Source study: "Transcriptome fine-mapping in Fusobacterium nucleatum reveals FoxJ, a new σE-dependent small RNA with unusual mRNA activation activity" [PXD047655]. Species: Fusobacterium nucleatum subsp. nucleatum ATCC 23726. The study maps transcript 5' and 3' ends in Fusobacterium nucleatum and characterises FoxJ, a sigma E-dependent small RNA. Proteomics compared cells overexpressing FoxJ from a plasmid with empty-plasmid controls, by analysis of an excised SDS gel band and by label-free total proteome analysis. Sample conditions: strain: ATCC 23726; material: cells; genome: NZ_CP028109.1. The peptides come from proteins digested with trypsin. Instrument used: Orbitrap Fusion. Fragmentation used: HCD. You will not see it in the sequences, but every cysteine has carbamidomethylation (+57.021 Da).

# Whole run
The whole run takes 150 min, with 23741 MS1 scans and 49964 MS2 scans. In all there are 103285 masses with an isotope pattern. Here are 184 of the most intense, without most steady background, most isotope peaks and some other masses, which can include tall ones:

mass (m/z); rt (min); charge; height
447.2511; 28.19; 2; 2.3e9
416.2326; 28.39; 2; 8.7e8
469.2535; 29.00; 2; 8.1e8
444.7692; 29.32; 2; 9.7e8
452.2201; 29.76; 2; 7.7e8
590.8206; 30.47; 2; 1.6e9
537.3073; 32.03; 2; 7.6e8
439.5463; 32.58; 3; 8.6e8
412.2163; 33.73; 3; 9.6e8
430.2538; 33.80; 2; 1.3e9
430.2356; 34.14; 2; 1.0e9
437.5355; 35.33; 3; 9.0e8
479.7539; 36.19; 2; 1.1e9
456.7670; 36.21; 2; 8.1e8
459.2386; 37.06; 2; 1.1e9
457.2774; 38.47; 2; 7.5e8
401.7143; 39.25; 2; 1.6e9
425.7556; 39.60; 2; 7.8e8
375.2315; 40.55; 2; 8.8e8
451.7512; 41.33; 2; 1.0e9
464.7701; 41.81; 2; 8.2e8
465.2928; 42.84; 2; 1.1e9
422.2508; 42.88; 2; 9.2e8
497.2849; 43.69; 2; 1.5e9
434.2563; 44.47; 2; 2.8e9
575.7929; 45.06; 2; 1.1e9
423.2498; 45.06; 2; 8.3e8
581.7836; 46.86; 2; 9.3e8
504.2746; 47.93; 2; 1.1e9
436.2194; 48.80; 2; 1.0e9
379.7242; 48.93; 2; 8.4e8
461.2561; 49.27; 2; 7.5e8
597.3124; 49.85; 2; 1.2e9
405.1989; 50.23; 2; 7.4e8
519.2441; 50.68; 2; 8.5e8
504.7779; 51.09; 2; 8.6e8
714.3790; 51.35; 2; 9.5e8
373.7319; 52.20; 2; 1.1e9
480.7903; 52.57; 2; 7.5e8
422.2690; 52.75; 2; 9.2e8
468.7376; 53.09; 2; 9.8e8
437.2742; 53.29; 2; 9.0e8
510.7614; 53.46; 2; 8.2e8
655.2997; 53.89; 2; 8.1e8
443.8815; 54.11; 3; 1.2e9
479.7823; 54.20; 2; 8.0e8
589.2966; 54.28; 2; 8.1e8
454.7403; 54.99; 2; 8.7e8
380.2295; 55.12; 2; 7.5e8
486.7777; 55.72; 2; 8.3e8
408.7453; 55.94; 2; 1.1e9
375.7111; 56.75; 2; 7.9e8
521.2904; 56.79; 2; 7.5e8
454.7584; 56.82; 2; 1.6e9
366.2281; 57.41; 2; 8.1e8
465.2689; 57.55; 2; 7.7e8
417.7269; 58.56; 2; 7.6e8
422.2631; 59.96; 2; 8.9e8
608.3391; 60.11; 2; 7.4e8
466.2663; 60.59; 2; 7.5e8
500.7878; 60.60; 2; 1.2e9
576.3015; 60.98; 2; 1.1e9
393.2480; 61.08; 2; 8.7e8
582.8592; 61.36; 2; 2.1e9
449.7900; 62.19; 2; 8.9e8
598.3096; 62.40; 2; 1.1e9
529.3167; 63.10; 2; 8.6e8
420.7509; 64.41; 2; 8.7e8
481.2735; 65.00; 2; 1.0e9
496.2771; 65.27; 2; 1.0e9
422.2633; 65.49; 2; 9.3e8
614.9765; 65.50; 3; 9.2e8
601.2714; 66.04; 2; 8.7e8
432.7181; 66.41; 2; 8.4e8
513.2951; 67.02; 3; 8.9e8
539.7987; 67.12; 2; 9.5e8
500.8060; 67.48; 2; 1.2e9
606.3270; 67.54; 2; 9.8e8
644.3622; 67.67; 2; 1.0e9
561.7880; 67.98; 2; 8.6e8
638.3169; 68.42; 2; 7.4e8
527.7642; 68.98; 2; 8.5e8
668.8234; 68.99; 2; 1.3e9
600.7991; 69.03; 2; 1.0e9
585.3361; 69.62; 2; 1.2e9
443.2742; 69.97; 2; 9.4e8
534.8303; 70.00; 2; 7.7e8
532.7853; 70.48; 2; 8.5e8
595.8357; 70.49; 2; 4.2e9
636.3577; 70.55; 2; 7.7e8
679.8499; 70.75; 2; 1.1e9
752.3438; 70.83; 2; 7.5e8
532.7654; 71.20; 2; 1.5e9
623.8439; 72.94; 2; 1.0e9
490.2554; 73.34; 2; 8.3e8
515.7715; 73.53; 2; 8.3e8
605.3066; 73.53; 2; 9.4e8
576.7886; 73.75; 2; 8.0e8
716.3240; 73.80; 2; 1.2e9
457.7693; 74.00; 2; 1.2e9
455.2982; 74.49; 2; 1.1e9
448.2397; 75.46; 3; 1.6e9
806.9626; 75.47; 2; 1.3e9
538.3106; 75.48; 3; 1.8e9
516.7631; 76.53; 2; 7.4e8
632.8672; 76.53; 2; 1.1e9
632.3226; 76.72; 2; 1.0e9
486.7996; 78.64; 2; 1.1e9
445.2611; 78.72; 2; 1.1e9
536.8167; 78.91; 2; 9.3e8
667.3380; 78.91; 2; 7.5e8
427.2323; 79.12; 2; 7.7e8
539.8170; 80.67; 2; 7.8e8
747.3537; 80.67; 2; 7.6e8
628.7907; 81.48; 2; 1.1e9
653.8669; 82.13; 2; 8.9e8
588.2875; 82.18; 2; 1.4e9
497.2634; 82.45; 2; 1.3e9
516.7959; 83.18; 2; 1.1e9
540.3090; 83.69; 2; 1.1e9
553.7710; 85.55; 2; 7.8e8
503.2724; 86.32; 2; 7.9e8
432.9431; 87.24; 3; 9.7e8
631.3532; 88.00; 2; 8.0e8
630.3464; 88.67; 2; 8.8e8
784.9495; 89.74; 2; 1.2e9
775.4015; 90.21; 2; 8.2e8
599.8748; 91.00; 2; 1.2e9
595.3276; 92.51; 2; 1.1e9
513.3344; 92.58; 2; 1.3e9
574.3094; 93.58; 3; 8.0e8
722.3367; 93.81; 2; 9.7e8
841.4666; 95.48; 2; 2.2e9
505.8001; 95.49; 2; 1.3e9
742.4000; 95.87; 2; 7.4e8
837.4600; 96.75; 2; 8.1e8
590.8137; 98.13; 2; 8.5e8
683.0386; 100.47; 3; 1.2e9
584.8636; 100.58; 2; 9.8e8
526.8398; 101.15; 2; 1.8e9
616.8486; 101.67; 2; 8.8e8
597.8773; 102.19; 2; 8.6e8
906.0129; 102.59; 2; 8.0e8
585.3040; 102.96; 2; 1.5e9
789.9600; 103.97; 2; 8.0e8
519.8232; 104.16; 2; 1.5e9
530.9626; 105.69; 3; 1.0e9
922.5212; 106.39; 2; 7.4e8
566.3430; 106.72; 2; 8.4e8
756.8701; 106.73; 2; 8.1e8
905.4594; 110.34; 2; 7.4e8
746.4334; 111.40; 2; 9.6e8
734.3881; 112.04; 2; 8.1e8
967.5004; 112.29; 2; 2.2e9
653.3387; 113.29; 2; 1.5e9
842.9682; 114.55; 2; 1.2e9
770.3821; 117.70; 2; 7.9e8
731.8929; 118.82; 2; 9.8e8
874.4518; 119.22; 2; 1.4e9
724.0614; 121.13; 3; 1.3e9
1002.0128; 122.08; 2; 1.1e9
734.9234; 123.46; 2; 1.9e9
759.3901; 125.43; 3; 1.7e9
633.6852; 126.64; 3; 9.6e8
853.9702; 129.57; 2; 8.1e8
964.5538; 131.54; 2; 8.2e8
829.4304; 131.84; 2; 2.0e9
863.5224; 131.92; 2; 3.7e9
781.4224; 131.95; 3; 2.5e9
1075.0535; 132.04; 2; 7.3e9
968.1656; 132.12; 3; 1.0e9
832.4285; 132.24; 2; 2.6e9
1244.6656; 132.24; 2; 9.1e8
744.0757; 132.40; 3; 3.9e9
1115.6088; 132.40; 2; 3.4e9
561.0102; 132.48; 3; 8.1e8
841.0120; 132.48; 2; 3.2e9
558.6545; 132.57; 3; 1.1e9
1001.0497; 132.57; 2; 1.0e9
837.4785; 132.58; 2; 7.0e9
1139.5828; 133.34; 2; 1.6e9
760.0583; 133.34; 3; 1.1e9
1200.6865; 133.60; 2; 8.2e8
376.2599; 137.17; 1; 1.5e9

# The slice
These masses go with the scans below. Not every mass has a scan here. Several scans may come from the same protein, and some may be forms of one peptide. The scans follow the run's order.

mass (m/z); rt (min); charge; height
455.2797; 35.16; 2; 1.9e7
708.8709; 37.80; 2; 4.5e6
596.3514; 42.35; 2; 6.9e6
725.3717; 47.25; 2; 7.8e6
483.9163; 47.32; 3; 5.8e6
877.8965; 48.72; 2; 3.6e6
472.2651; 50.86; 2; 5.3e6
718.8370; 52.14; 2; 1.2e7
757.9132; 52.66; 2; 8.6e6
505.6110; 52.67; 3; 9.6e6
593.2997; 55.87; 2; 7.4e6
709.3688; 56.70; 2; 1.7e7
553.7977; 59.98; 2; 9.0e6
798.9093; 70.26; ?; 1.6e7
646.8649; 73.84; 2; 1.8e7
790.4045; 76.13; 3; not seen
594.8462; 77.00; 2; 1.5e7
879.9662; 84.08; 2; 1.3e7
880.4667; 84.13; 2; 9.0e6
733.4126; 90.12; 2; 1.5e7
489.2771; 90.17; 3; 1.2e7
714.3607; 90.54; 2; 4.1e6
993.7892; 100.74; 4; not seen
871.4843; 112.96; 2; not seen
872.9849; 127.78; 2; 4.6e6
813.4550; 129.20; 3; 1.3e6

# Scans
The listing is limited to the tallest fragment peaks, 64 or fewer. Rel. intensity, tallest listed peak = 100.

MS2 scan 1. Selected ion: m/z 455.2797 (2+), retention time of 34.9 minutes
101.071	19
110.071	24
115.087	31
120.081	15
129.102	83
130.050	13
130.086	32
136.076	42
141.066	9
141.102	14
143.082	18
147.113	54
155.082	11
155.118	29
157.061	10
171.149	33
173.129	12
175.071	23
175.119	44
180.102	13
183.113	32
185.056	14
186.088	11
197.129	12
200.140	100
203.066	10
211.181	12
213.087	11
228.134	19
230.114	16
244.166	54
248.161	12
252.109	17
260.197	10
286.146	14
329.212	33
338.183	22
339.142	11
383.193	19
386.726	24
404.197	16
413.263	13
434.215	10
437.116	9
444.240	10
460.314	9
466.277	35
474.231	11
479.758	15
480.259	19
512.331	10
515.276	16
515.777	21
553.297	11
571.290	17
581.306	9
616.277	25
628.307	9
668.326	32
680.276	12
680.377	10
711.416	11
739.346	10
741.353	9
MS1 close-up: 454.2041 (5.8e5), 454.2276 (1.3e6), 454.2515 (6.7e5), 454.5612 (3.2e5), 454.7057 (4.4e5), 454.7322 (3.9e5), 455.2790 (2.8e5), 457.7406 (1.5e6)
Best match: VVNHSILK [good]
From: Autotransporter beta-domain protein (HMPREF0397_0697, D5RBW2)
Labelled peaks: 110.07 is imm(H) | 129.10 is y1-H2O | 130.09 is y1-NH3 | 147.11 is y1 | 171.15 is a2 | 260.20 is y2 | 460.31 is y4 | 711.42 is y6

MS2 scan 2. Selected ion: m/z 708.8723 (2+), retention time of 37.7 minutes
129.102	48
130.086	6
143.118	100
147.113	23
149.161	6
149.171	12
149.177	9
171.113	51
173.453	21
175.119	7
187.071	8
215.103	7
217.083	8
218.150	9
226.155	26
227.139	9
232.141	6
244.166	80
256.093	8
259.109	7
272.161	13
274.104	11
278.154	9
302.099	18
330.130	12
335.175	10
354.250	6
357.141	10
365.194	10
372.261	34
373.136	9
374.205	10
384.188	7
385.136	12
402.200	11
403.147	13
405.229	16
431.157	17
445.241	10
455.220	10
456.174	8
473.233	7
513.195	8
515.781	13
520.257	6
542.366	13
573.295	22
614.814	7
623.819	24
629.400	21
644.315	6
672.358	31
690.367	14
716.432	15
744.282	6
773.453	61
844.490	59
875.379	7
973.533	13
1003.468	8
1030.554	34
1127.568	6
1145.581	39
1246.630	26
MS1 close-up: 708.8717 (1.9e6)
Best match: GITN[Deamidated]GEAGSSGIKPK [firm]
From: Autotransporter beta-domain protein (HMPREF0397_0697, D5RBW2)
Labelled peaks: 129.10 is y1-H2O | 130.09 is y1-NH3 | 143.12 is a2 | 147.11 is y1 | 171.11 is b2 | 187.07 is internal-GE | 217.08 is internal-TN[Deamidated] | 226.16 is y2-H2O | 227.14 is y2-NH3 | 244.17 is y2 | 256.09 is internal-TN[Deamidated]G-H2O | 272.16 is b3 | 274.10 is internal-TN[Deamidated]G | 302.10 is internal-N[Deamidated]GE | 354.25 is y3-H2O | 372.26 is y3 | 373.14 is internal-N[Deamidated]GEA | 403.15 is internal-TN[Deamidated]GE | 515.78 is y11^2 | 542.37 is y5 | 573.30 is y12^2 | 614.81 is y13-H2O^2 | 623.82 is y13^2 | 629.40 is y6 | 716.43 is y7 | 773.45 is y8 | 844.49 is y9 | 875.38 is b10 | 973.53 is y10 | 1030.55 is y11 | 1127.57 is y12-H2O | 1145.58 is y12 | 1246.63 is y13

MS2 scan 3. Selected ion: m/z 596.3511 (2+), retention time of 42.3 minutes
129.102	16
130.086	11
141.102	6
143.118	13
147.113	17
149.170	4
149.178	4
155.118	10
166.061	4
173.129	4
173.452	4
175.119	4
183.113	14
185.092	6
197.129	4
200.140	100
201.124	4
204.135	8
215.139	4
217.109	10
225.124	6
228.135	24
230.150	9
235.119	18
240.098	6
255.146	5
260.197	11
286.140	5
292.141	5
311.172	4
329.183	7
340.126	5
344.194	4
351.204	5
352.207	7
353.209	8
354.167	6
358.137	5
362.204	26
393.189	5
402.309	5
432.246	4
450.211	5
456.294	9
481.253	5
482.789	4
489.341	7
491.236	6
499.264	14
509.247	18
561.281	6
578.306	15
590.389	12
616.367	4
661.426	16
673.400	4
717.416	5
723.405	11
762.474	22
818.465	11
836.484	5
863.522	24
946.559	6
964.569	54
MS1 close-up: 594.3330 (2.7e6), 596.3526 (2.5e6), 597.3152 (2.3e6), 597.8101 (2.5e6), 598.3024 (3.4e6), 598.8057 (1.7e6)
Best match: NITTTATSK[Methyl]IK [good]
From: Autotransporter beta-domain protein (HMPREF0397_0697, D5RBW2)
Labelled peaks: 129.10 is y1-H2O | 130.09 is y1-NH3 | 147.11 is y1 | 197.13 is internal-IT-H2O | 200.14 is a2 | 215.14 is internal-IT | 228.14 is b2 | 230.15 is internal-SK[Methyl] | 260.20 is y2 | 311.17 is b3-H2O | 329.18 is b3 | 402.31 is y3 | 482.79 is y9^2 | 489.34 is y4 | 590.39 is y5 | 661.43 is y6 | 762.47 is y7 | 863.52 is y8 | 946.56 is y9-H2O | 964.57 is y9

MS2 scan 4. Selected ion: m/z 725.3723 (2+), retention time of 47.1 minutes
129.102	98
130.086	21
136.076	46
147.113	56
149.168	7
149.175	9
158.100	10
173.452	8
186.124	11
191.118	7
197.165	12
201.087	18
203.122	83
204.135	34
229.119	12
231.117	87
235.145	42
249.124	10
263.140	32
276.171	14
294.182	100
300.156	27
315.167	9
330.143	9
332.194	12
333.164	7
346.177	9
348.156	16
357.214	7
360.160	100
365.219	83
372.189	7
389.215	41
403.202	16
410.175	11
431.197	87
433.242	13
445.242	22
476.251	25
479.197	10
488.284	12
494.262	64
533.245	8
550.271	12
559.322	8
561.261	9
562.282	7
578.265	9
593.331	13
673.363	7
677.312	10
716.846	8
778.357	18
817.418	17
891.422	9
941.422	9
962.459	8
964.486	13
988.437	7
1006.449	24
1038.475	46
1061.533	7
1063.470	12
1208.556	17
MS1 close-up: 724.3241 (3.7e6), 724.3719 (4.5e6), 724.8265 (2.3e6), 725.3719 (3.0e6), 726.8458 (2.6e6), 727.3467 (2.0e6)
Best match: KIDEFGSNAVGQGK [firm]
From: Autotransporter beta-domain protein (HMPREF0397_0697, D5RBW2)
Labelled peaks: 129.10 is y1-H2O | 130.09 is y1-NH3 | 147.11 is y1 | 186.12 is y2-H2O | 204.14 is y2 | 315.17 is y3-NH3 | 332.19 is y3 | 357.21 is b3 | 372.19 is y4-NH3 | 389.22 is y4 | 488.28 is y5 | 559.32 is y6 | 673.36 is y7 | 817.42 is y9 | 891.42 is b8 | 962.46 is b9 | 964.49 is y10 | 1061.53 is b10 | 1208.56 is y12
Likely co-fragmented peptide: YVM[Oxidation]PYTDETGQK/2 at m/z 724.33, with 263.14 is b2 | 410.18 is b3 | 433.24 is y4 | 562.28 is y5 | 677.31 is y6 | 778.36 is y7 | 941.42 is y8 | 1038.48 is y9

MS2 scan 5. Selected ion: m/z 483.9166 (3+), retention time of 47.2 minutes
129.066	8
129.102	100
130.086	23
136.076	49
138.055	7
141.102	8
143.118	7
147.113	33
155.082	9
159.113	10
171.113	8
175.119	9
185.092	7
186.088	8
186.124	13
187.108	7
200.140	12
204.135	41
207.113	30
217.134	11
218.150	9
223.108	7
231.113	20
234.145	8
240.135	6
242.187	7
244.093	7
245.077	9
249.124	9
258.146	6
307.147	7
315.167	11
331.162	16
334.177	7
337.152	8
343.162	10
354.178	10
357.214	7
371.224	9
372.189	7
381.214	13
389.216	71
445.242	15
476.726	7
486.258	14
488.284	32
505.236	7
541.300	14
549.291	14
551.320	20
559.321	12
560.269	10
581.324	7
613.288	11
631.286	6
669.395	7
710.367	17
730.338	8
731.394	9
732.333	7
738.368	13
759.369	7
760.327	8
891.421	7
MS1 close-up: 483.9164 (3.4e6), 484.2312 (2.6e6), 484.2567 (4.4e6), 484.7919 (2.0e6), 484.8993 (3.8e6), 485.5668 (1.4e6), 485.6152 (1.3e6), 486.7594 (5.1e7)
Same neutral mass as scan 4, in a different charge state and at about the same time. Recurring here: that scan's b3, b8, y1, y2, y4, y5 and y6.
Best match: KIDEFGSNAVGQGK [firm]
From: Autotransporter beta-domain protein (HMPREF0397_0697, D5RBW2)
Labelled peaks: 129.10 is y1-H2O | 130.09 is y1-NH3 | 147.11 is y1 | 186.12 is y2-H2O | 187.11 is y2-NH3 | 204.14 is y2 | 242.19 is b2 | 315.17 is y3-NH3 | 357.21 is b3 | 372.19 is y4-NH3 | 389.22 is y4 | 486.26 is b4 | 488.28 is y5 | 559.32 is y6 | 759.37 is b7-H2O | 891.42 is b8

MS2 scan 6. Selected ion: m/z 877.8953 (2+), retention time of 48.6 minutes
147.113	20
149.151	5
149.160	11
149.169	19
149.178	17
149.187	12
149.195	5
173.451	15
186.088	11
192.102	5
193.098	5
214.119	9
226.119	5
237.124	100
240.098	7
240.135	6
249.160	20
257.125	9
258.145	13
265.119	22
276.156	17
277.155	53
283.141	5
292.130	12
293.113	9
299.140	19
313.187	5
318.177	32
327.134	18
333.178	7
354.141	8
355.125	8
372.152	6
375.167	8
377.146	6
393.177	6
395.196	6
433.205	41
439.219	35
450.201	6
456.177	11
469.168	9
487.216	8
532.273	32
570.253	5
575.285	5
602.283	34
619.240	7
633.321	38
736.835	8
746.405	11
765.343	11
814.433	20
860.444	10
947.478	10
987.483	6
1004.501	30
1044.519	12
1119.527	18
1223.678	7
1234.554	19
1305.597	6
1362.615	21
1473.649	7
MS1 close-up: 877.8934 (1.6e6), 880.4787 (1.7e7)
Best match: TYQGADN[Deamidated]GSNLTVDGNK [firm]
From: Autotransporter beta-domain protein (HMPREF0397_0697, D5RBW2)
Labelled peaks: 147.11 is y1 | 186.09 is internal-QG | 237.12 is a2 | 257.13 is internal-QGA | 265.12 is b2 | 292.13 is internal-YQ | 318.18 is y3 | 372.15 is internal-QGAD | 375.17 is b3-H2O | 393.18 is b3 | 433.21 is y4 | 450.20 is b4 | 532.27 is y5 | 619.24 is b6-NH3 | 633.32 is y6 | 736.84 is y15-H2O^2 | 746.41 is y7 | 860.44 is y8 | 947.48 is y9 | 987.48 is y10-NH3 | 1004.50 is y10 | 1119.53 is y11 | 1234.55 is y12 | 1305.60 is y13 | 1362.62 is y14 | 1473.65 is y15-NH3

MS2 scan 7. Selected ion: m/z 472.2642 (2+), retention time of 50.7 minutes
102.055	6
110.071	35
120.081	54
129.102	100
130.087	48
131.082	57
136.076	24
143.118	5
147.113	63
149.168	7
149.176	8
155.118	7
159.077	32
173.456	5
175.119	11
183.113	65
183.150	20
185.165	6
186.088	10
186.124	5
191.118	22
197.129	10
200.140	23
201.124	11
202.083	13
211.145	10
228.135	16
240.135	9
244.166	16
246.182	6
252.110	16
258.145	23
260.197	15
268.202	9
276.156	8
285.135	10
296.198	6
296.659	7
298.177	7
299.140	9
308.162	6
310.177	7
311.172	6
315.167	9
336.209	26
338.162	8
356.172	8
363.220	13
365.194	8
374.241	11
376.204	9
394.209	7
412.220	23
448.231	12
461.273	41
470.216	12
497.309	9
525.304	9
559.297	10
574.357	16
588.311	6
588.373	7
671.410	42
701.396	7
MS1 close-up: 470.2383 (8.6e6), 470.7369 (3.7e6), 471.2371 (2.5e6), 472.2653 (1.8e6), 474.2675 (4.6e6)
Best match: SANPISNIK [firm]
From: Autotransporter beta-domain protein (HMPREF0397_0697, D5RBW2)
Labelled peaks: 129.10 is y1-H2O | 130.09 is y1-NH3 | 131.08 is a2 | 147.11 is y1 | 159.08 is b2 | 260.20 is y2 | 298.18 is internal-PIS | 315.17 is internal-ISN | 336.21 is y6^2 | 374.24 is y3 | 412.22 is internal-NPIS | 461.27 is y4 | 525.30 is internal-PISNI | 574.36 is y5 | 671.41 is y6

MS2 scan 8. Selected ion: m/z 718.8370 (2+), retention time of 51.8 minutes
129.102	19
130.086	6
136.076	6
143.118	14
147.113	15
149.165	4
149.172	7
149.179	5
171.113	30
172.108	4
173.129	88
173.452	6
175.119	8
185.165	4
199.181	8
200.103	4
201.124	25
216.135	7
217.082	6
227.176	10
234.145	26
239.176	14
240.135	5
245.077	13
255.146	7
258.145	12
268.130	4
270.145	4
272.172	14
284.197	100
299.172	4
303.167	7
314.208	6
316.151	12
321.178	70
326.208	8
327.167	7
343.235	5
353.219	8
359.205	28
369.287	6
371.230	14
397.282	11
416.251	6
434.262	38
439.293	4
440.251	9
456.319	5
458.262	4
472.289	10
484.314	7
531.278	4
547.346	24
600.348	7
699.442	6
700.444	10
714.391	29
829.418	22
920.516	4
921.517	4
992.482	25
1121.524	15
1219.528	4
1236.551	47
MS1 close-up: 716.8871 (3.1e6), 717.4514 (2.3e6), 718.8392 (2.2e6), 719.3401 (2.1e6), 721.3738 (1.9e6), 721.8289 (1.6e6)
Best match: TVDEYDNQISPR [firm]
From: Autotransporter beta-domain protein (HMPREF0397_0697, D5RBW2)
Labelled peaks: 136.08 is imm(Y) | 173.13 is a2 | 175.12 is y1 | 201.12 is b2 | 255.15 is y2-NH3 | 272.17 is y2 | 316.15 is b3 | 359.21 is y3 | 472.29 is y4 | 600.35 is y5 | 714.39 is y6 | 829.42 is y7 | 992.48 is y8 | 1121.52 is y9 | 1219.53 is y10-NH3 | 1236.55 is y10

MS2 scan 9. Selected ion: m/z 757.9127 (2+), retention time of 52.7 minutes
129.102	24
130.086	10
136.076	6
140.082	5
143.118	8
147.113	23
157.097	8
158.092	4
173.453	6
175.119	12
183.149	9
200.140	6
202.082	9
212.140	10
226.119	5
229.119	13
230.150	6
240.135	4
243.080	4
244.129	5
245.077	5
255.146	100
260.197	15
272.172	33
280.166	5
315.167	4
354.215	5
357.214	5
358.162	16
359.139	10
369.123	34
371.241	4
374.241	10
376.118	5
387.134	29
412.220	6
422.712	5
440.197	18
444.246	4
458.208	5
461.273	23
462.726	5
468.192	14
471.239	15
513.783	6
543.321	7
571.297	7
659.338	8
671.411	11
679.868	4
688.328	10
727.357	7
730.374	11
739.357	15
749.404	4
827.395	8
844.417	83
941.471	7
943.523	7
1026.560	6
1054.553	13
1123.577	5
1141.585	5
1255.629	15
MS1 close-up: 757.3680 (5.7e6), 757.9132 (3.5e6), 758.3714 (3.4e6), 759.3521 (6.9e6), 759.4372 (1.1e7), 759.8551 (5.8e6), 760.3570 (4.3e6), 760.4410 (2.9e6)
Compared with scan 7, the neutral mass is about 571.30 Da heavier. Recurring here: scan 7's y1, y2, y3, y4 and y6. Shifted by that mass: scan 7's b2 to 730.37 (b8 here).
Best match: GVSADK[Methyl]SANPISNIK [good]
From: Autotransporter beta-domain protein (HMPREF0397_0697, D5RBW2)
Labelled peaks: 129.10 is a2 | 130.09 is y1-NH3 | 147.11 is y1 | 157.10 is b2 | 202.08 is internal-SN | 212.14 is internal-K[Methyl]S-H2O | 226.12 is b3-H2O | 230.15 is internal-K[Methyl]S | 244.13 is b3 | 260.20 is y2 | 315.17 is b4 | 357.21 is y3-NH3 | 374.24 is y3 | 412.22 is internal-NPIS | 422.71 is b9^2 | 444.25 is y4-NH3 | 461.27 is y4 | 462.73 is b10-NH3^2 | 471.24 is b10^2 | 543.32 is y10^2 | 571.30 is b12^2 | 659.34 is b7 | 671.41 is y6 | 679.87 is y13^2 | 730.37 is b8 | 749.40 is precursor-NH3^2 | 827.40 is b9-NH3 | 844.42 is b9 | 941.47 is b10 | 943.52 is y9 | 1026.56 is a11 | 1054.55 is b11 | 1123.58 is b12-H2O | 1141.59 is b12 | 1255.63 is b13

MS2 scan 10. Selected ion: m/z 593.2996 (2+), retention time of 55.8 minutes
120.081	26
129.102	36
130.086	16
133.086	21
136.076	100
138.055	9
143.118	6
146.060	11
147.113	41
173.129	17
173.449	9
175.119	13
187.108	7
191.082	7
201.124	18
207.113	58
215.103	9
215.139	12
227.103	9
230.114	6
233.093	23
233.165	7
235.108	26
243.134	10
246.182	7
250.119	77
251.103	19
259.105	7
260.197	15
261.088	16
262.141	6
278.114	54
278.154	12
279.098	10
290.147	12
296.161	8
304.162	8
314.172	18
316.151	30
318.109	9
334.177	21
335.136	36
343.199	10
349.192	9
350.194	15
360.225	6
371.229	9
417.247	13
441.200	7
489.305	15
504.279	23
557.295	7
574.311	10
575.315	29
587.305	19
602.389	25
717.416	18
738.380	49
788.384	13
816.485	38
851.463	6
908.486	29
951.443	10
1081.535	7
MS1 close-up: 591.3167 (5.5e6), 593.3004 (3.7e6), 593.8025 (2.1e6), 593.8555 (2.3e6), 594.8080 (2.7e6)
Best match: NYGIYASGNVK [firm]
From: Autotransporter beta-domain protein (HMPREF0397_0697, D5RBW2)
Labelled peaks: 129.10 is y1-H2O | 130.09 is y1-NH3 | 136.08 is imm(Y) | 147.11 is y1 | 207.11 is internal-YA-CO | 235.11 is internal-YA | 246.18 is y2 | 250.12 is a2 | 259.11 is internal-SGN | 261.09 is b2-NH3 | 278.11 is b2 | 318.11 is b3-NH3 | 334.18 is internal-YGI | 335.14 is b3 | 343.20 is y3-NH3 | 360.23 is y3 | 417.25 is y4 | 504.28 is y5 | 575.32 is y6 | 738.38 is y7 | 851.46 is y8 | 908.49 is y9

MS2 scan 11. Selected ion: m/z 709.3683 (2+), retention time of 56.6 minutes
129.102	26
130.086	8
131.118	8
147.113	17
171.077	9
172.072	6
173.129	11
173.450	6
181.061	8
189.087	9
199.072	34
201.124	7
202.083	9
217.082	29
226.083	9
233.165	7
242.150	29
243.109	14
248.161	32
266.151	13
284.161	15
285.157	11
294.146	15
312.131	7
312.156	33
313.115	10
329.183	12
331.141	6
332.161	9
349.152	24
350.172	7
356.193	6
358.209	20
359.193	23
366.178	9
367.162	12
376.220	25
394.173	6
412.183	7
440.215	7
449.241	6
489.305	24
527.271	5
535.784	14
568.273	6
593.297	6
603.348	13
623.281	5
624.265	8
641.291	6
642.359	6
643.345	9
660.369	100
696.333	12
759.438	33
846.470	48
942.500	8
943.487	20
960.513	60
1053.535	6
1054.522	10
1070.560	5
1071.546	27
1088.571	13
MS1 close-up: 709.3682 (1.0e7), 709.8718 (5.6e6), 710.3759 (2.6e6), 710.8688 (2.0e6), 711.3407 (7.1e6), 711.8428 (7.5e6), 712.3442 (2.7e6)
Best match: ESIQNSVGNLQTK [firm]
From: Autotransporter beta-domain protein (HMPREF0397_0697, D5RBW2)
Labelled peaks: 129.10 is y1-H2O | 130.09 is y1-NH3 | 147.11 is y1 | 172.07 is internal-GN | 173.13 is internal-SI-CO | 189.09 is a2 | 199.07 is b2-H2O | 201.12 is internal-SI | 202.08 is internal-NS | 217.08 is b2 | 242.15 is internal-IQ | 243.11 is internal-QN | 248.16 is y2 | 285.16 is internal-GNL | 312.16 is b3-H2O | 329.18 is internal-SIQ | 356.19 is internal-IQN | 358.21 is y3-H2O | 359.19 is y3-NH3 | 376.22 is y3 | 440.22 is b4-H2O | 489.31 is y4 | 535.78 is y10-H2O^2 | 603.35 is y5 | 641.29 is b6-H2O | 642.36 is y6-H2O | 643.35 is y6-NH3 | 660.37 is y6 | 759.44 is y7 | 846.47 is y8 | 942.50 is y9-H2O | 943.49 is y9-NH3 | 960.51 is y9 | 1070.56 is y10-H2O | 1071.55 is y10-NH3 | 1088.57 is y10

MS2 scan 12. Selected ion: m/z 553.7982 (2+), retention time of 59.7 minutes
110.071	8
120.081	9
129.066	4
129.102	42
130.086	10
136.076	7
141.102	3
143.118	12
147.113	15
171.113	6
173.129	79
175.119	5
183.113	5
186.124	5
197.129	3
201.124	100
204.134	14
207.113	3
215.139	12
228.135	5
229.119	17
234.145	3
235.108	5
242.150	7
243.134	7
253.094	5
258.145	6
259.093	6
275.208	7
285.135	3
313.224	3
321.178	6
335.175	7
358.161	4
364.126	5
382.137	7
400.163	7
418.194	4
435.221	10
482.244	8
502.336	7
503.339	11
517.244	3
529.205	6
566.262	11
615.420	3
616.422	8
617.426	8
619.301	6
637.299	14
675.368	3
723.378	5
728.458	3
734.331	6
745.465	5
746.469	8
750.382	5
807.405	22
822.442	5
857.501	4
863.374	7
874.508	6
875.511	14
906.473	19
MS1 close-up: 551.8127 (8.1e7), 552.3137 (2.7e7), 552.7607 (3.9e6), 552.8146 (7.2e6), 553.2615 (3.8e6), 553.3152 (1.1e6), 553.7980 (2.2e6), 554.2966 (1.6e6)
Best match: TVVGLAMNSSK [firm]
From: Autotransporter beta-domain protein (HMPREF0397_0697, D5RBW2)
Labelled peaks: 129.10 is y1-H2O | 130.09 is y1-NH3 | 143.12 is internal-GL-CO | 147.11 is y1 | 171.11 is internal-GL | 173.13 is a2 | 183.11 is b2-H2O | 201.12 is b2 | 234.15 is y2 | 321.18 is y3 | 418.19 is y4-NH3 | 435.22 is y4 | 566.26 is y5 | 637.30 is y6 | 750.38 is y7 | 807.41 is y8 | 906.47 is y9
Likely co-fragmented peptide: AGLEDHFMGK/2 at m/z 552.76, with 129.07 is b2 | 204.13 is y2 | 242.15 is b3 | 335.18 is y3 | 482.24 is y4 | 619.30 is y5 | 734.33 is y6 | 863.37 is y7

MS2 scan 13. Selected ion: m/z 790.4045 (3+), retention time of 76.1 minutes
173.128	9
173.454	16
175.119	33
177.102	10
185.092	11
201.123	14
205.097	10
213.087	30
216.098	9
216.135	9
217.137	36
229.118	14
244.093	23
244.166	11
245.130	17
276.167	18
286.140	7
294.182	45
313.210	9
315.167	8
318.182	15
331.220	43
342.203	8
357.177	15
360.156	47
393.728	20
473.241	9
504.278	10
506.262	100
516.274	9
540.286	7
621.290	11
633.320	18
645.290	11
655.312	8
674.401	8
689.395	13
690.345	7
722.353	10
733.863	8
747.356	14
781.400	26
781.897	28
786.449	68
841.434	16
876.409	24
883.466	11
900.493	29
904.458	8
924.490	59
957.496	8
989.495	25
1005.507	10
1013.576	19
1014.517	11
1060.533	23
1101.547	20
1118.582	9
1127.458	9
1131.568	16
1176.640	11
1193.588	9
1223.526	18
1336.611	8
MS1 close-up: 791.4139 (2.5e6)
Best match: DPFISKPSGTYYLNPGKVETR [good]
From: Autotransporter beta-domain protein (HMPREF0397_0697, D5RBW2)
Labelled peaks: 175.12 is y1 | 185.09 is a2 | 213.09 is b2 | 276.17 is y2 | 360.16 is b3 | 393.73 is y7^2 | 473.24 is b4 | 504.28 is y4 | 689.40 is y6 | 786.45 is y7 | 841.43 is y15^2 | 883.47 is y8-NH3 | 900.49 is y8 | 1013.58 is y9 | 1176.64 is y10 | 1193.59 is b11

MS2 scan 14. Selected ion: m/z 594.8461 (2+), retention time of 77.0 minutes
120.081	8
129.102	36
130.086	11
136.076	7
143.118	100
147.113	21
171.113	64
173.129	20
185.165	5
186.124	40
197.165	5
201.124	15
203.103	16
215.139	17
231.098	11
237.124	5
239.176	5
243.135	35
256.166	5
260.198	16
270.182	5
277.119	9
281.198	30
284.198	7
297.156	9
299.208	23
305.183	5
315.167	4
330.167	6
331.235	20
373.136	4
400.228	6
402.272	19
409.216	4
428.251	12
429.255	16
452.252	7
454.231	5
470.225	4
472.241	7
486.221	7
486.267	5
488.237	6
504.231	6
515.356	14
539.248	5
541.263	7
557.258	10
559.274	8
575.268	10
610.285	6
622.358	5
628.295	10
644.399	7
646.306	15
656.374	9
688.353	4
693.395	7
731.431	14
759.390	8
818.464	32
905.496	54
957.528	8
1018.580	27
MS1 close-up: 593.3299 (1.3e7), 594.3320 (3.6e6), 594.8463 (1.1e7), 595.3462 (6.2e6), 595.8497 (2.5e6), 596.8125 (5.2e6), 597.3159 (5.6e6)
Best match: AVLSSSELAAIK [firm]
From: Autotransporter beta-domain protein (HMPREF0397_0697, D5RBW2)
Labelled peaks: 129.10 is y1-H2O | 130.09 is y1-NH3 | 143.12 is a2 | 147.11 is y1 | 171.11 is b2 | 173.13 is internal-LS-CO | 201.12 is internal-LS | 215.14 is internal-EL-CO | 243.14 is internal-EL | 256.17 is internal-LAA | 260.20 is y2 | 284.20 is b3 | 330.17 is internal-SEL | 331.24 is y3 | 402.27 is y4 | 515.36 is y5 | 644.40 is y6 | 731.43 is y7 | 818.46 is y8 | 905.50 is y9 | 1018.58 is y10

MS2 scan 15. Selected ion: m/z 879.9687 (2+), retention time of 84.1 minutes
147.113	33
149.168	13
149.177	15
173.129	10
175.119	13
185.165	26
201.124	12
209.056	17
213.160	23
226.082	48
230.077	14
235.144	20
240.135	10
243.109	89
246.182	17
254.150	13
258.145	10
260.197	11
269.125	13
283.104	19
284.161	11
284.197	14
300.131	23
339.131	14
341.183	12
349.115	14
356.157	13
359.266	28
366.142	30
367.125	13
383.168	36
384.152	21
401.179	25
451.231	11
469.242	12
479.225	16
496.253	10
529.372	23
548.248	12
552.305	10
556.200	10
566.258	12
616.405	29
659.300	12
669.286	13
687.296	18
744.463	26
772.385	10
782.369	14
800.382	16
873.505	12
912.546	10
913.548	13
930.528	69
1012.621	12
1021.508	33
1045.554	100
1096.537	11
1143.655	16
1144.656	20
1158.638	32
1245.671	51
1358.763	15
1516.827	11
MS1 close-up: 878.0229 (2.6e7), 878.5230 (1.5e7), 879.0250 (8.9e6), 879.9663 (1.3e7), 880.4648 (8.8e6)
Best match: NQGTLSLN[Deamidated]GEGASGILVK [firm]
From: Autotransporter beta-domain protein (HMPREF0397_0697, D5RBW2)
Labelled peaks: 147.11 is y1 | 173.13 is internal-LS-CO | 185.17 is internal-LV-CO | 201.12 is internal-LS | 213.16 is internal-LV | 226.08 is b2-NH3 | 240.14 is internal-SGI-H2O | 243.11 is b2 | 246.18 is y2 | 258.15 is internal-SGI | 283.10 is b3-NH3 | 284.20 is internal-GIL | 300.13 is b3 | 359.27 is y3 | 383.17 is b4-H2O | 384.15 is b4-NH3 | 401.18 is b4 | 496.25 is b5-H2O | 529.37 is y5 | 616.41 is y6 | 744.46 is y8 | 873.51 is y9 | 930.53 is y10 | 1045.55 is y11 | 1158.64 is y12 | 1245.67 is y13 | 1358.76 is y14 | 1516.83 is y16

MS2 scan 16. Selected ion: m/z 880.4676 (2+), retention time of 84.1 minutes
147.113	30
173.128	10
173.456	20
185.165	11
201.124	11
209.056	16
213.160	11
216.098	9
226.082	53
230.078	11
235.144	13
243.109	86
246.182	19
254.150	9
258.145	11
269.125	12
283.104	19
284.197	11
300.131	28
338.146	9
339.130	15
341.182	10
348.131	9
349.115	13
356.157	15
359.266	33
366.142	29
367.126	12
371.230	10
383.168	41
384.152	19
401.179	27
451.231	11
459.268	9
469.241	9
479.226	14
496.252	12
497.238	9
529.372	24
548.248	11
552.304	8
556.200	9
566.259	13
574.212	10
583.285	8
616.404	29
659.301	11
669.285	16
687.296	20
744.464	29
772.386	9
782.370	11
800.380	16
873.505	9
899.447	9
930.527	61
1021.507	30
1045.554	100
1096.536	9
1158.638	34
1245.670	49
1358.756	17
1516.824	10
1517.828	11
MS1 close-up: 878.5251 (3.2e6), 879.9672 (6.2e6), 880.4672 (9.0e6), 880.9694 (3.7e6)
Best match: NQGTLSLN[Deamidated]GEGASGILVK as its M+1 isotope [good]
From: Autotransporter beta-domain protein (HMPREF0397_0697, D5RBW2)
Labelled peaks: 147.11 is y1 | 173.13 is internal-LS-CO | 185.17 is internal-LV-CO | 201.12 is internal-LS | 213.16 is internal-LV | 216.10 is internal-GAS | 226.08 is b2-NH3 | 243.11 is b2 | 246.18 is y2 | 258.15 is internal-SGI | 283.10 is b3-NH3 | 284.20 is internal-GIL | 300.13 is b3 | 359.27 is y3 | 371.23 is internal-SGIL | 383.17 is b4-H2O | 384.15 is b4-NH3 | 401.18 is b4 | 496.25 is b5-H2O | 497.24 is b5-NH3 | 529.37 is y5 | 583.29 is b6-H2O | 616.40 is y6 | 744.46 is y8 | 873.51 is y9 | 930.53 is y10 | 1045.55 is y11 | 1158.64 is y12 | 1245.67 is y13 | 1358.76 is y14 | 1516.82 is y16 | 1517.83 is y16 iso1

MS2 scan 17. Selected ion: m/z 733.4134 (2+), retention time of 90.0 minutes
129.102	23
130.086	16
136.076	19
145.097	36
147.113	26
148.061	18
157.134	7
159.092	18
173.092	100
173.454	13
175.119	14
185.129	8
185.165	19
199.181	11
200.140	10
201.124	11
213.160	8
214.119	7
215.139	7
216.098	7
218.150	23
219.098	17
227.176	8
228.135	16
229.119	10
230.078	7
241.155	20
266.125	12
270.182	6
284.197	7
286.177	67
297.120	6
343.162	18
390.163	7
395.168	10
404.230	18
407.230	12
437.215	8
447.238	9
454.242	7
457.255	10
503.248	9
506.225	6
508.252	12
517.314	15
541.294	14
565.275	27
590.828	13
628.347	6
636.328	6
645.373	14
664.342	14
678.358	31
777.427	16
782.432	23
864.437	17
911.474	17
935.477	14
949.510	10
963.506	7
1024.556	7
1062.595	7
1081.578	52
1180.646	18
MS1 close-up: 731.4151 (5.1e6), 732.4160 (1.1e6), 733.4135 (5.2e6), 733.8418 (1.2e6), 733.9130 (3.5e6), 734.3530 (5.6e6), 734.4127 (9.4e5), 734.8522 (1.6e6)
Best match: TALVGLEHQLWAK [firm]
From: Autotransporter beta-domain protein (HMPREF0397_0697, D5RBW2)
Labelled peaks: 129.10 is y1-H2O | 130.09 is y1-NH3 | 145.10 is a2 | 147.11 is y1 | 157.13 is internal-AL-CO | 159.09 is imm(W) | 173.09 is b2 | 185.13 is internal-AL | 185.17 is internal-LV-CO | 200.14 is y2-H2O | 201.12 is y2-NH3 | 213.16 is internal-LV | 218.15 is y2 | 266.13 is internal-HQ | 270.18 is internal-LVG | 284.20 is internal-ALV | 286.18 is b3 | 395.17 is internal-EHQ | 404.23 is y3 | 437.22 is internal-GLEH | 447.24 is y7-H2O^2 | 508.25 is internal-LEHQ | 517.31 is y4 | 541.29 is y9^2 | 590.83 is y10^2 | 628.35 is y5-NH3 | 645.37 is y5 | 782.43 is y6 | 911.47 is y7 | 949.51 is b9 | 1024.56 is y8 | 1062.60 is b10 | 1081.58 is y9 | 1180.65 is y10

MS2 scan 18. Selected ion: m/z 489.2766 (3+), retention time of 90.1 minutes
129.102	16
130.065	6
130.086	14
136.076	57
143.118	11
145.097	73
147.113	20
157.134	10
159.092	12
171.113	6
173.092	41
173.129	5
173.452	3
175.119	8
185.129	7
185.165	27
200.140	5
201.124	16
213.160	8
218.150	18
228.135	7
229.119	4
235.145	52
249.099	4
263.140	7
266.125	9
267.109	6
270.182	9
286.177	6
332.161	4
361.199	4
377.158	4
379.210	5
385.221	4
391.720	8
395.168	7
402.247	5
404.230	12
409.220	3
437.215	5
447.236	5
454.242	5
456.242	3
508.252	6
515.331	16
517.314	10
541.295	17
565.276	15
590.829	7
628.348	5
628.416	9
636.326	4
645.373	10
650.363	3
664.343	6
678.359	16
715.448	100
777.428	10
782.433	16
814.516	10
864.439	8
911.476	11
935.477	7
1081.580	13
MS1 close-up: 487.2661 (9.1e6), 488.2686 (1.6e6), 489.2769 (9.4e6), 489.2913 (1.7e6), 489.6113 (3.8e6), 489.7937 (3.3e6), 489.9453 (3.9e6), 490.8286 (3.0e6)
The same neutral mass as scan 17, in a different charge state and at about the same time. The peaks in common include that scan's y3, y4, y5, y6, y7, y9, y9^2 and y10^2.
Best match: TALVGLEHQLWAK [firm]
From: Autotransporter beta-domain protein (HMPREF0397_0697, D5RBW2)
Labelled peaks: 129.10 is y1-H2O | 130.09 is y1-NH3 | 145.10 is a2 | 147.11 is y1 | 159.09 is imm(W) | 173.09 is b2 | 200.14 is y2-H2O | 201.12 is y2-NH3 | 218.15 is y2 | 270.18 is internal-LVG | 286.18 is b3 | 377.16 is internal-EHQ-H2O | 379.21 is internal-HQL | 391.72 is y6^2 | 395.17 is internal-EHQ | 404.23 is y3 | 437.22 is internal-GLEH | 447.24 is y7-H2O^2 | 456.24 is y7^2 | 508.25 is internal-LEHQ | 517.31 is y4 | 541.30 is y9^2 | 590.83 is y10^2 | 628.35 is y5-NH3 | 645.37 is y5 | 782.43 is y6 | 911.48 is y7 | 1081.58 is y9
Likely co-fragmented peptide: YVSILNLR/2 at m/z 489.29, with 175.12 is y1 | 263.14 is b2 | 402.25 is y3 | 515.33 is y4 | 628.42 is y5 | 715.45 is y6 | 814.52 is y7

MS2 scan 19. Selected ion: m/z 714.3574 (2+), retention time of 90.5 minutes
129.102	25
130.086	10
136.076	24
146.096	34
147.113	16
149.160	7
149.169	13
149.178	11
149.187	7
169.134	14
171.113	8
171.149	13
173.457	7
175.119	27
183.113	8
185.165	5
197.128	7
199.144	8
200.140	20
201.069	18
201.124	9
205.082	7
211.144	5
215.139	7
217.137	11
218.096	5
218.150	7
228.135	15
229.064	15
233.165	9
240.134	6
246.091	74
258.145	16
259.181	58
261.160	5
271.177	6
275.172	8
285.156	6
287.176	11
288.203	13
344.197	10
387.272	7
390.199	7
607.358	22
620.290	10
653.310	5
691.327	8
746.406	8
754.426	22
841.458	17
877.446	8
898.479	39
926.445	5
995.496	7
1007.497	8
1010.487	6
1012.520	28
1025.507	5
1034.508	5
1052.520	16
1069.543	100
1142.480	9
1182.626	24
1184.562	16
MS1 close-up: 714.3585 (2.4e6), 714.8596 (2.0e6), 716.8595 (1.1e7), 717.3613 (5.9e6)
Best match: MNIGNGSFGYVIR [firm]
From: Autotransporter beta-domain protein (HMPREF0397_0697, D5RBW2)
Labelled peaks: 136.08 is imm(Y) | 171.11 is internal-IG | 175.12 is y1 | 200.14 is internal-NI-CO | 218.10 is a2 | 228.14 is internal-NI | 229.06 is b2-NH3 | 246.09 is b2 | 271.18 is y2-NH3 | 285.16 is internal-NIG | 288.20 is y2 | 387.27 is y3 | 607.36 is y5 | 754.43 is y6 | 841.46 is y7 | 898.48 is y8 | 995.50 is y9-NH3 | 1012.52 is y9 | 1052.52 is y10-NH3 | 1069.54 is y10 | 1182.63 is y11

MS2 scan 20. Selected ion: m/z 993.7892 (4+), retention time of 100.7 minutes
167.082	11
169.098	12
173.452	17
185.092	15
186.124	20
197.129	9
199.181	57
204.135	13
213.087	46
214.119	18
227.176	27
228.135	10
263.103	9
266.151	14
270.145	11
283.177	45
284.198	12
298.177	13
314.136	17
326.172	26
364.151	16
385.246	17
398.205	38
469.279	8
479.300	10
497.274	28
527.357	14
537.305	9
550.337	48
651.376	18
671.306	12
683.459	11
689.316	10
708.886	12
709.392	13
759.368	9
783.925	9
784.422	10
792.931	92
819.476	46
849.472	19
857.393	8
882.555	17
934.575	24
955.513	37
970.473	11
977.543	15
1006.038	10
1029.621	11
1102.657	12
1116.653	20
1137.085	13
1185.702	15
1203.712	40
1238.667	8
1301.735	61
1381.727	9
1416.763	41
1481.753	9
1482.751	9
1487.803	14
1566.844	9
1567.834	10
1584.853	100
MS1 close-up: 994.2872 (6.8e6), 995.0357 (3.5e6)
Best match: LIGTPGKPVAPATPSVNVFDTPDIPAN[Deamidated]GQSFAQRPIIGK [firm]
From: Autotransporter beta-domain protein (HMPREF0397_0697, D5RBW2)
Labelled peaks: 167.08 is internal-PS-H2O | 169.10 is internal-AP | 185.09 is internal-PS | 186.12 is y2-H2O | 197.13 is internal-PV | 199.18 is a2 | 204.14 is y2 | 213.09 is internal-PD | 214.12 is internal-VN | 227.18 is b2 | 263.10 is internal-FD | 270.15 is internal-PAT | 283.18 is internal-PGK | 284.20 is b3 | 314.14 is internal-DTP | 326.17 is internal-PDI | 364.15 is internal-FDT | 385.25 is b4 | 398.21 is internal-PSVN | 479.30 is internal-PGKPV | 497.27 is internal-PSVNV | 527.36 is y5 | 537.31 is internal-PVAPAT | 550.34 is internal-PGKPVA | 651.38 is y12^2 | 683.46 is y6 | 708.89 is y13^2 | 709.39 is y13^2 iso1 | 783.93 is y15-H2O^2 | 784.42 is y15-NH3^2 | 792.93 is y15^2 | 849.47 is y16^2 | 882.56 is y8 | 934.58 is b10 | 955.51 is y18^2 | 1006.04 is y19^2 | 1029.62 is y9 | 1102.66 is b12 | 1116.65 is y10 | 1137.09 is y21^2 | 1185.70 is b13-H2O | 1203.71 is b13 | 1301.74 is y12 | 1416.76 is y13 | 1487.80 is y14 | 1566.84 is y15-H2O | 1567.83 is y15-NH3 | 1584.85 is y15

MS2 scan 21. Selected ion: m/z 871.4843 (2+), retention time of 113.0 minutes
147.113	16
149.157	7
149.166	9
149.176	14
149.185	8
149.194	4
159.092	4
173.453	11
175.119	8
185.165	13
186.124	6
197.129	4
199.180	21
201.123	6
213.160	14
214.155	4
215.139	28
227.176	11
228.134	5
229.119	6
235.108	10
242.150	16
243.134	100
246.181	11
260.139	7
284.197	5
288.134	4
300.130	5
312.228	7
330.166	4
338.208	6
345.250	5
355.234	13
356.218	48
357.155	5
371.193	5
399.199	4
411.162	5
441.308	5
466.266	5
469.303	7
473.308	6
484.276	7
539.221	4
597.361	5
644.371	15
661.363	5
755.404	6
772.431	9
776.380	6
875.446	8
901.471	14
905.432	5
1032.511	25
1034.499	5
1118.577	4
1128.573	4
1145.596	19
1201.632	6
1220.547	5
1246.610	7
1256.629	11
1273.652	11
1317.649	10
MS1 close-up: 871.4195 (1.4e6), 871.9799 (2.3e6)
Best match: LELIQLMEQGNQVVK [firm]
From: Autotransporter beta-domain protein (HMPREF0397_0697, D5RBW2)
Labelled peaks: 147.11 is y1 | 199.18 is internal-LI-CO | 214.16 is internal-IQ-CO | 215.14 is a2 | 227.18 is internal-LI | 228.13 is internal-QV | 242.15 is internal-IQ | 243.13 is b2 | 246.18 is y2 | 300.13 is internal-QGN | 338.21 is b3-H2O | 345.25 is y3 | 355.23 is internal-LIQ | 356.22 is b3 | 399.20 is internal-GNQV | 441.31 is a4 | 469.30 is b4 | 473.31 is y4 | 484.28 is internal-ELIQ | 597.36 is b5 | 644.37 is y6 | 755.40 is y7-NH3 | 772.43 is y7 | 901.47 is y8 | 1032.51 is y9 | 1128.57 is y10-NH3 | 1145.60 is y10 | 1256.63 is y11-NH3 | 1273.65 is y11

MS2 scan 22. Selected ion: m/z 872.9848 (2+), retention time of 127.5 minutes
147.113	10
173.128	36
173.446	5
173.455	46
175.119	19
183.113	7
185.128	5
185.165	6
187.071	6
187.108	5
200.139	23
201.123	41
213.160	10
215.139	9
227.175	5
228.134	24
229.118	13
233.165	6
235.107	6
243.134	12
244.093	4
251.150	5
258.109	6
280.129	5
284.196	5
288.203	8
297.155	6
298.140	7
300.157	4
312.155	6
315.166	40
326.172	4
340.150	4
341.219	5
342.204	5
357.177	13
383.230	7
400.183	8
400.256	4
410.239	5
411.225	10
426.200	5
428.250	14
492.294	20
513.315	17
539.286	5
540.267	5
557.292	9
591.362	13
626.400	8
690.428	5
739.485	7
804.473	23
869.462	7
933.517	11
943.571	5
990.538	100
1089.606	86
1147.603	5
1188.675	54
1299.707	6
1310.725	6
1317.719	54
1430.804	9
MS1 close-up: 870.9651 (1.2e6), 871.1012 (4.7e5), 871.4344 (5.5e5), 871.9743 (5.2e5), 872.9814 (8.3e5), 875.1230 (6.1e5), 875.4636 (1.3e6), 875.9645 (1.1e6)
Best match: SLNIEVVGENVVGFLR [firm]
From: Autotransporter beta-domain protein (HMPREF0397_0697, D5RBW2)
Labelled peaks: 173.13 is a2 | 175.12 is y1 | 183.11 is b2-H2O | 187.07 is internal-GE | 200.14 is internal-LN-CO | 201.12 is b2 | 215.14 is internal-IE-CO | 228.13 is internal-LN | 229.12 is internal-EV | 243.13 is internal-IE | 244.09 is internal-EN | 288.20 is y2 | 297.16 is b3-H2O | 298.14 is b3-NH3 | 315.17 is b3 | 341.22 is internal-LNI | 342.20 is internal-IEV | 357.18 is internal-NIE | 400.18 is internal-VGEN | 400.26 is a4 | 410.24 is b4-H2O | 411.23 is b4-NH3 | 428.25 is b4 | 492.29 is y4 | 539.29 is b5-H2O | 540.27 is b5-NH3 | 557.29 is b5 | 591.36 is y5 | 690.43 is y6 | 804.47 is y7 | 933.52 is y8 | 990.54 is y9 | 1089.61 is y10 | 1188.68 is y11 | 1299.71 is y12-H2O | 1317.72 is y12 | 1430.80 is y13

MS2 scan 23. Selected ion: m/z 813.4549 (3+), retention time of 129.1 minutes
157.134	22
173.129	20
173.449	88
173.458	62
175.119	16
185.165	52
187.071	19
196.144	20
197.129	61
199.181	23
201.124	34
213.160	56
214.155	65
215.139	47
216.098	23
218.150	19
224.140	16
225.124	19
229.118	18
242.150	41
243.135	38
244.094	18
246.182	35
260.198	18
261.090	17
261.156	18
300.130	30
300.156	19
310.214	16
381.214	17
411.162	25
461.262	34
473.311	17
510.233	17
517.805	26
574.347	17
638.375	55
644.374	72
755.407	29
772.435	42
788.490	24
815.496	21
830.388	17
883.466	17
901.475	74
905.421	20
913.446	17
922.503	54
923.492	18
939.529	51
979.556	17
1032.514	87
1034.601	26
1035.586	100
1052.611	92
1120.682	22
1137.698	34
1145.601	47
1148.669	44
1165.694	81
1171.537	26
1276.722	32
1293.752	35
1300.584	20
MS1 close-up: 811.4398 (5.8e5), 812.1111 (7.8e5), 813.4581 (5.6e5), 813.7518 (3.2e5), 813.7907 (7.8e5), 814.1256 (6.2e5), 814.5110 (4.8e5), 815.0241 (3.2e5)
Compared with scan 21, this peptide measures about 696.39 Da heavier. Shared peaks include that scan's y2, y4, y6, y7, y8, y9 and y10. Moved by the same mass: that scan's b2 to 939.53 (b8 here), b3 to 1052.61 (b9 here), b4 to 1165.69 (b10 here), b5 to 1293.75 (b11 here).
Best match: QLEGLRLELIQLMEQGNQVVK [firm]
From: Autotransporter beta-domain protein (HMPREF0397_0697, D5RBW2)
Labelled peaks: 173.13 is y3^2 | 187.07 is internal-EG | 214.16 is a2 | 215.14 is internal-LE-CO | 224.14 is b2-H2O | 225.12 is b2-NH3 | 242.15 is b2 | 243.14 is internal-LE | 246.18 is y2 | 261.09 is internal-ME | 300.13 is internal-QGN | 300.16 is internal-LEG | 461.26 is b8-H2O^2 | 473.31 is y4 | 517.81 is b9-H2O^2 | 574.35 is b10-H2O^2 | 638.38 is b11-H2O^2 | 644.37 is y6 | 755.41 is y7-NH3 | 772.44 is y7 | 883.47 is y8-H2O | 901.48 is y8 | 922.50 is b8-NH3 | 939.53 is b8 | 1032.51 is y9 | 1035.59 is b9-NH3 | 1052.61 is b9 | 1137.70 is a10 | 1145.60 is y10 | 1148.67 is b10-NH3 | 1165.69 is b10 | 1276.72 is b11-NH3 | 1293.75 is b11

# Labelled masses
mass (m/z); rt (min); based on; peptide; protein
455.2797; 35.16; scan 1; VVNHSILK; Autotransporter beta-domain protein (D5RBW2)
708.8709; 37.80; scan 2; GITN[Deamidated]GEAGSSGIKPK; Autotransporter beta-domain protein (D5RBW2)
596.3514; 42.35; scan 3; NITTTATSK[Methyl]IK; Autotransporter beta-domain protein (D5RBW2)
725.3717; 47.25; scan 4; KIDEFGSNAVGQGK; Autotransporter beta-domain protein (D5RBW2)
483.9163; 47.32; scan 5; KIDEFGSNAVGQGK; Autotransporter beta-domain protein (D5RBW2)
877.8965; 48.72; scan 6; TYQGADN[Deamidated]GSNLTVDGNK; Autotransporter beta-domain protein (D5RBW2)
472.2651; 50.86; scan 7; SANPISNIK; Autotransporter beta-domain protein (D5RBW2)
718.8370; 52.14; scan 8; TVDEYDNQISPR; Autotransporter beta-domain protein (D5RBW2)
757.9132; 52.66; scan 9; GVSADK[Methyl]SANPISNIK; Autotransporter beta-domain protein (D5RBW2)
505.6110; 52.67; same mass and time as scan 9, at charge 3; GVSADK[Methyl]SANPISNIK; Autotransporter beta-domain protein (D5RBW2)
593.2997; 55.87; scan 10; NYGIYASGNVK; Autotransporter beta-domain protein (D5RBW2)
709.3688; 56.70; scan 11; ESIQNSVGNLQTK; Autotransporter beta-domain protein (D5RBW2)
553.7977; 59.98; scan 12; TVVGLAMNSSK; Autotransporter beta-domain protein (D5RBW2)
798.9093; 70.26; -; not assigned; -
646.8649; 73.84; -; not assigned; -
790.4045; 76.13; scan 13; DPFISKPSGTYYLNPGKVETR; Autotransporter beta-domain protein (D5RBW2)
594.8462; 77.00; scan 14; AVLSSSELAAIK; Autotransporter beta-domain protein (D5RBW2)
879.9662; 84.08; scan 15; NQGTLSLN[Deamidated]GEGASGILVK; Autotransporter beta-domain protein (D5RBW2)
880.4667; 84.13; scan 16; NQGTLSLN[Deamidated]GEGASGILVK as its M+1 isotope; Autotransporter beta-domain protein (D5RBW2)
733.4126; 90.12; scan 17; TALVGLEHQLWAK; Autotransporter beta-domain protein (D5RBW2)
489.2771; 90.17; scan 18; TALVGLEHQLWAK; Autotransporter beta-domain protein (D5RBW2)
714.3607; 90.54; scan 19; MNIGNGSFGYVIR; Autotransporter beta-domain protein (D5RBW2)
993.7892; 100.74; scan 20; LIGTPGKPVAPATPSVNVFDTPDIPAN[Deamidated]GQSFAQRPIIGK; Autotransporter beta-domain protein (D5RBW2)
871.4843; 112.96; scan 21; LELIQLMEQGNQVVK; Autotransporter beta-domain protein (D5RBW2)
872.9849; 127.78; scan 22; SLNIEVVGENVVGFLR; Autotransporter beta-domain protein (D5RBW2)
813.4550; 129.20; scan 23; QLEGLRLELIQLMEQGNQVVK; Autotransporter beta-domain protein (D5RBW2)

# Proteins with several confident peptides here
- Scans 1, 2, 3, 4, 5, 6, 7, 8, 9, 10, 11, 12, 13, 14, 15, 16, 17, 18, 19, 20, 21, 22 and 23: 20 peptides of Autotransporter beta-domain protein (HMPREF0397_0697, D5RBW2). These scans cover residues 53-65, 76-96, 201-239, 241-252, 323-343, 439-451, 564-580, 609-639, 706-713, 1053-1064, 1067-1077, 1178-1191, 1196-1213, 1326-1336, 1389-1401, 1446-1456 and 1482-1496 of its 2214 residues.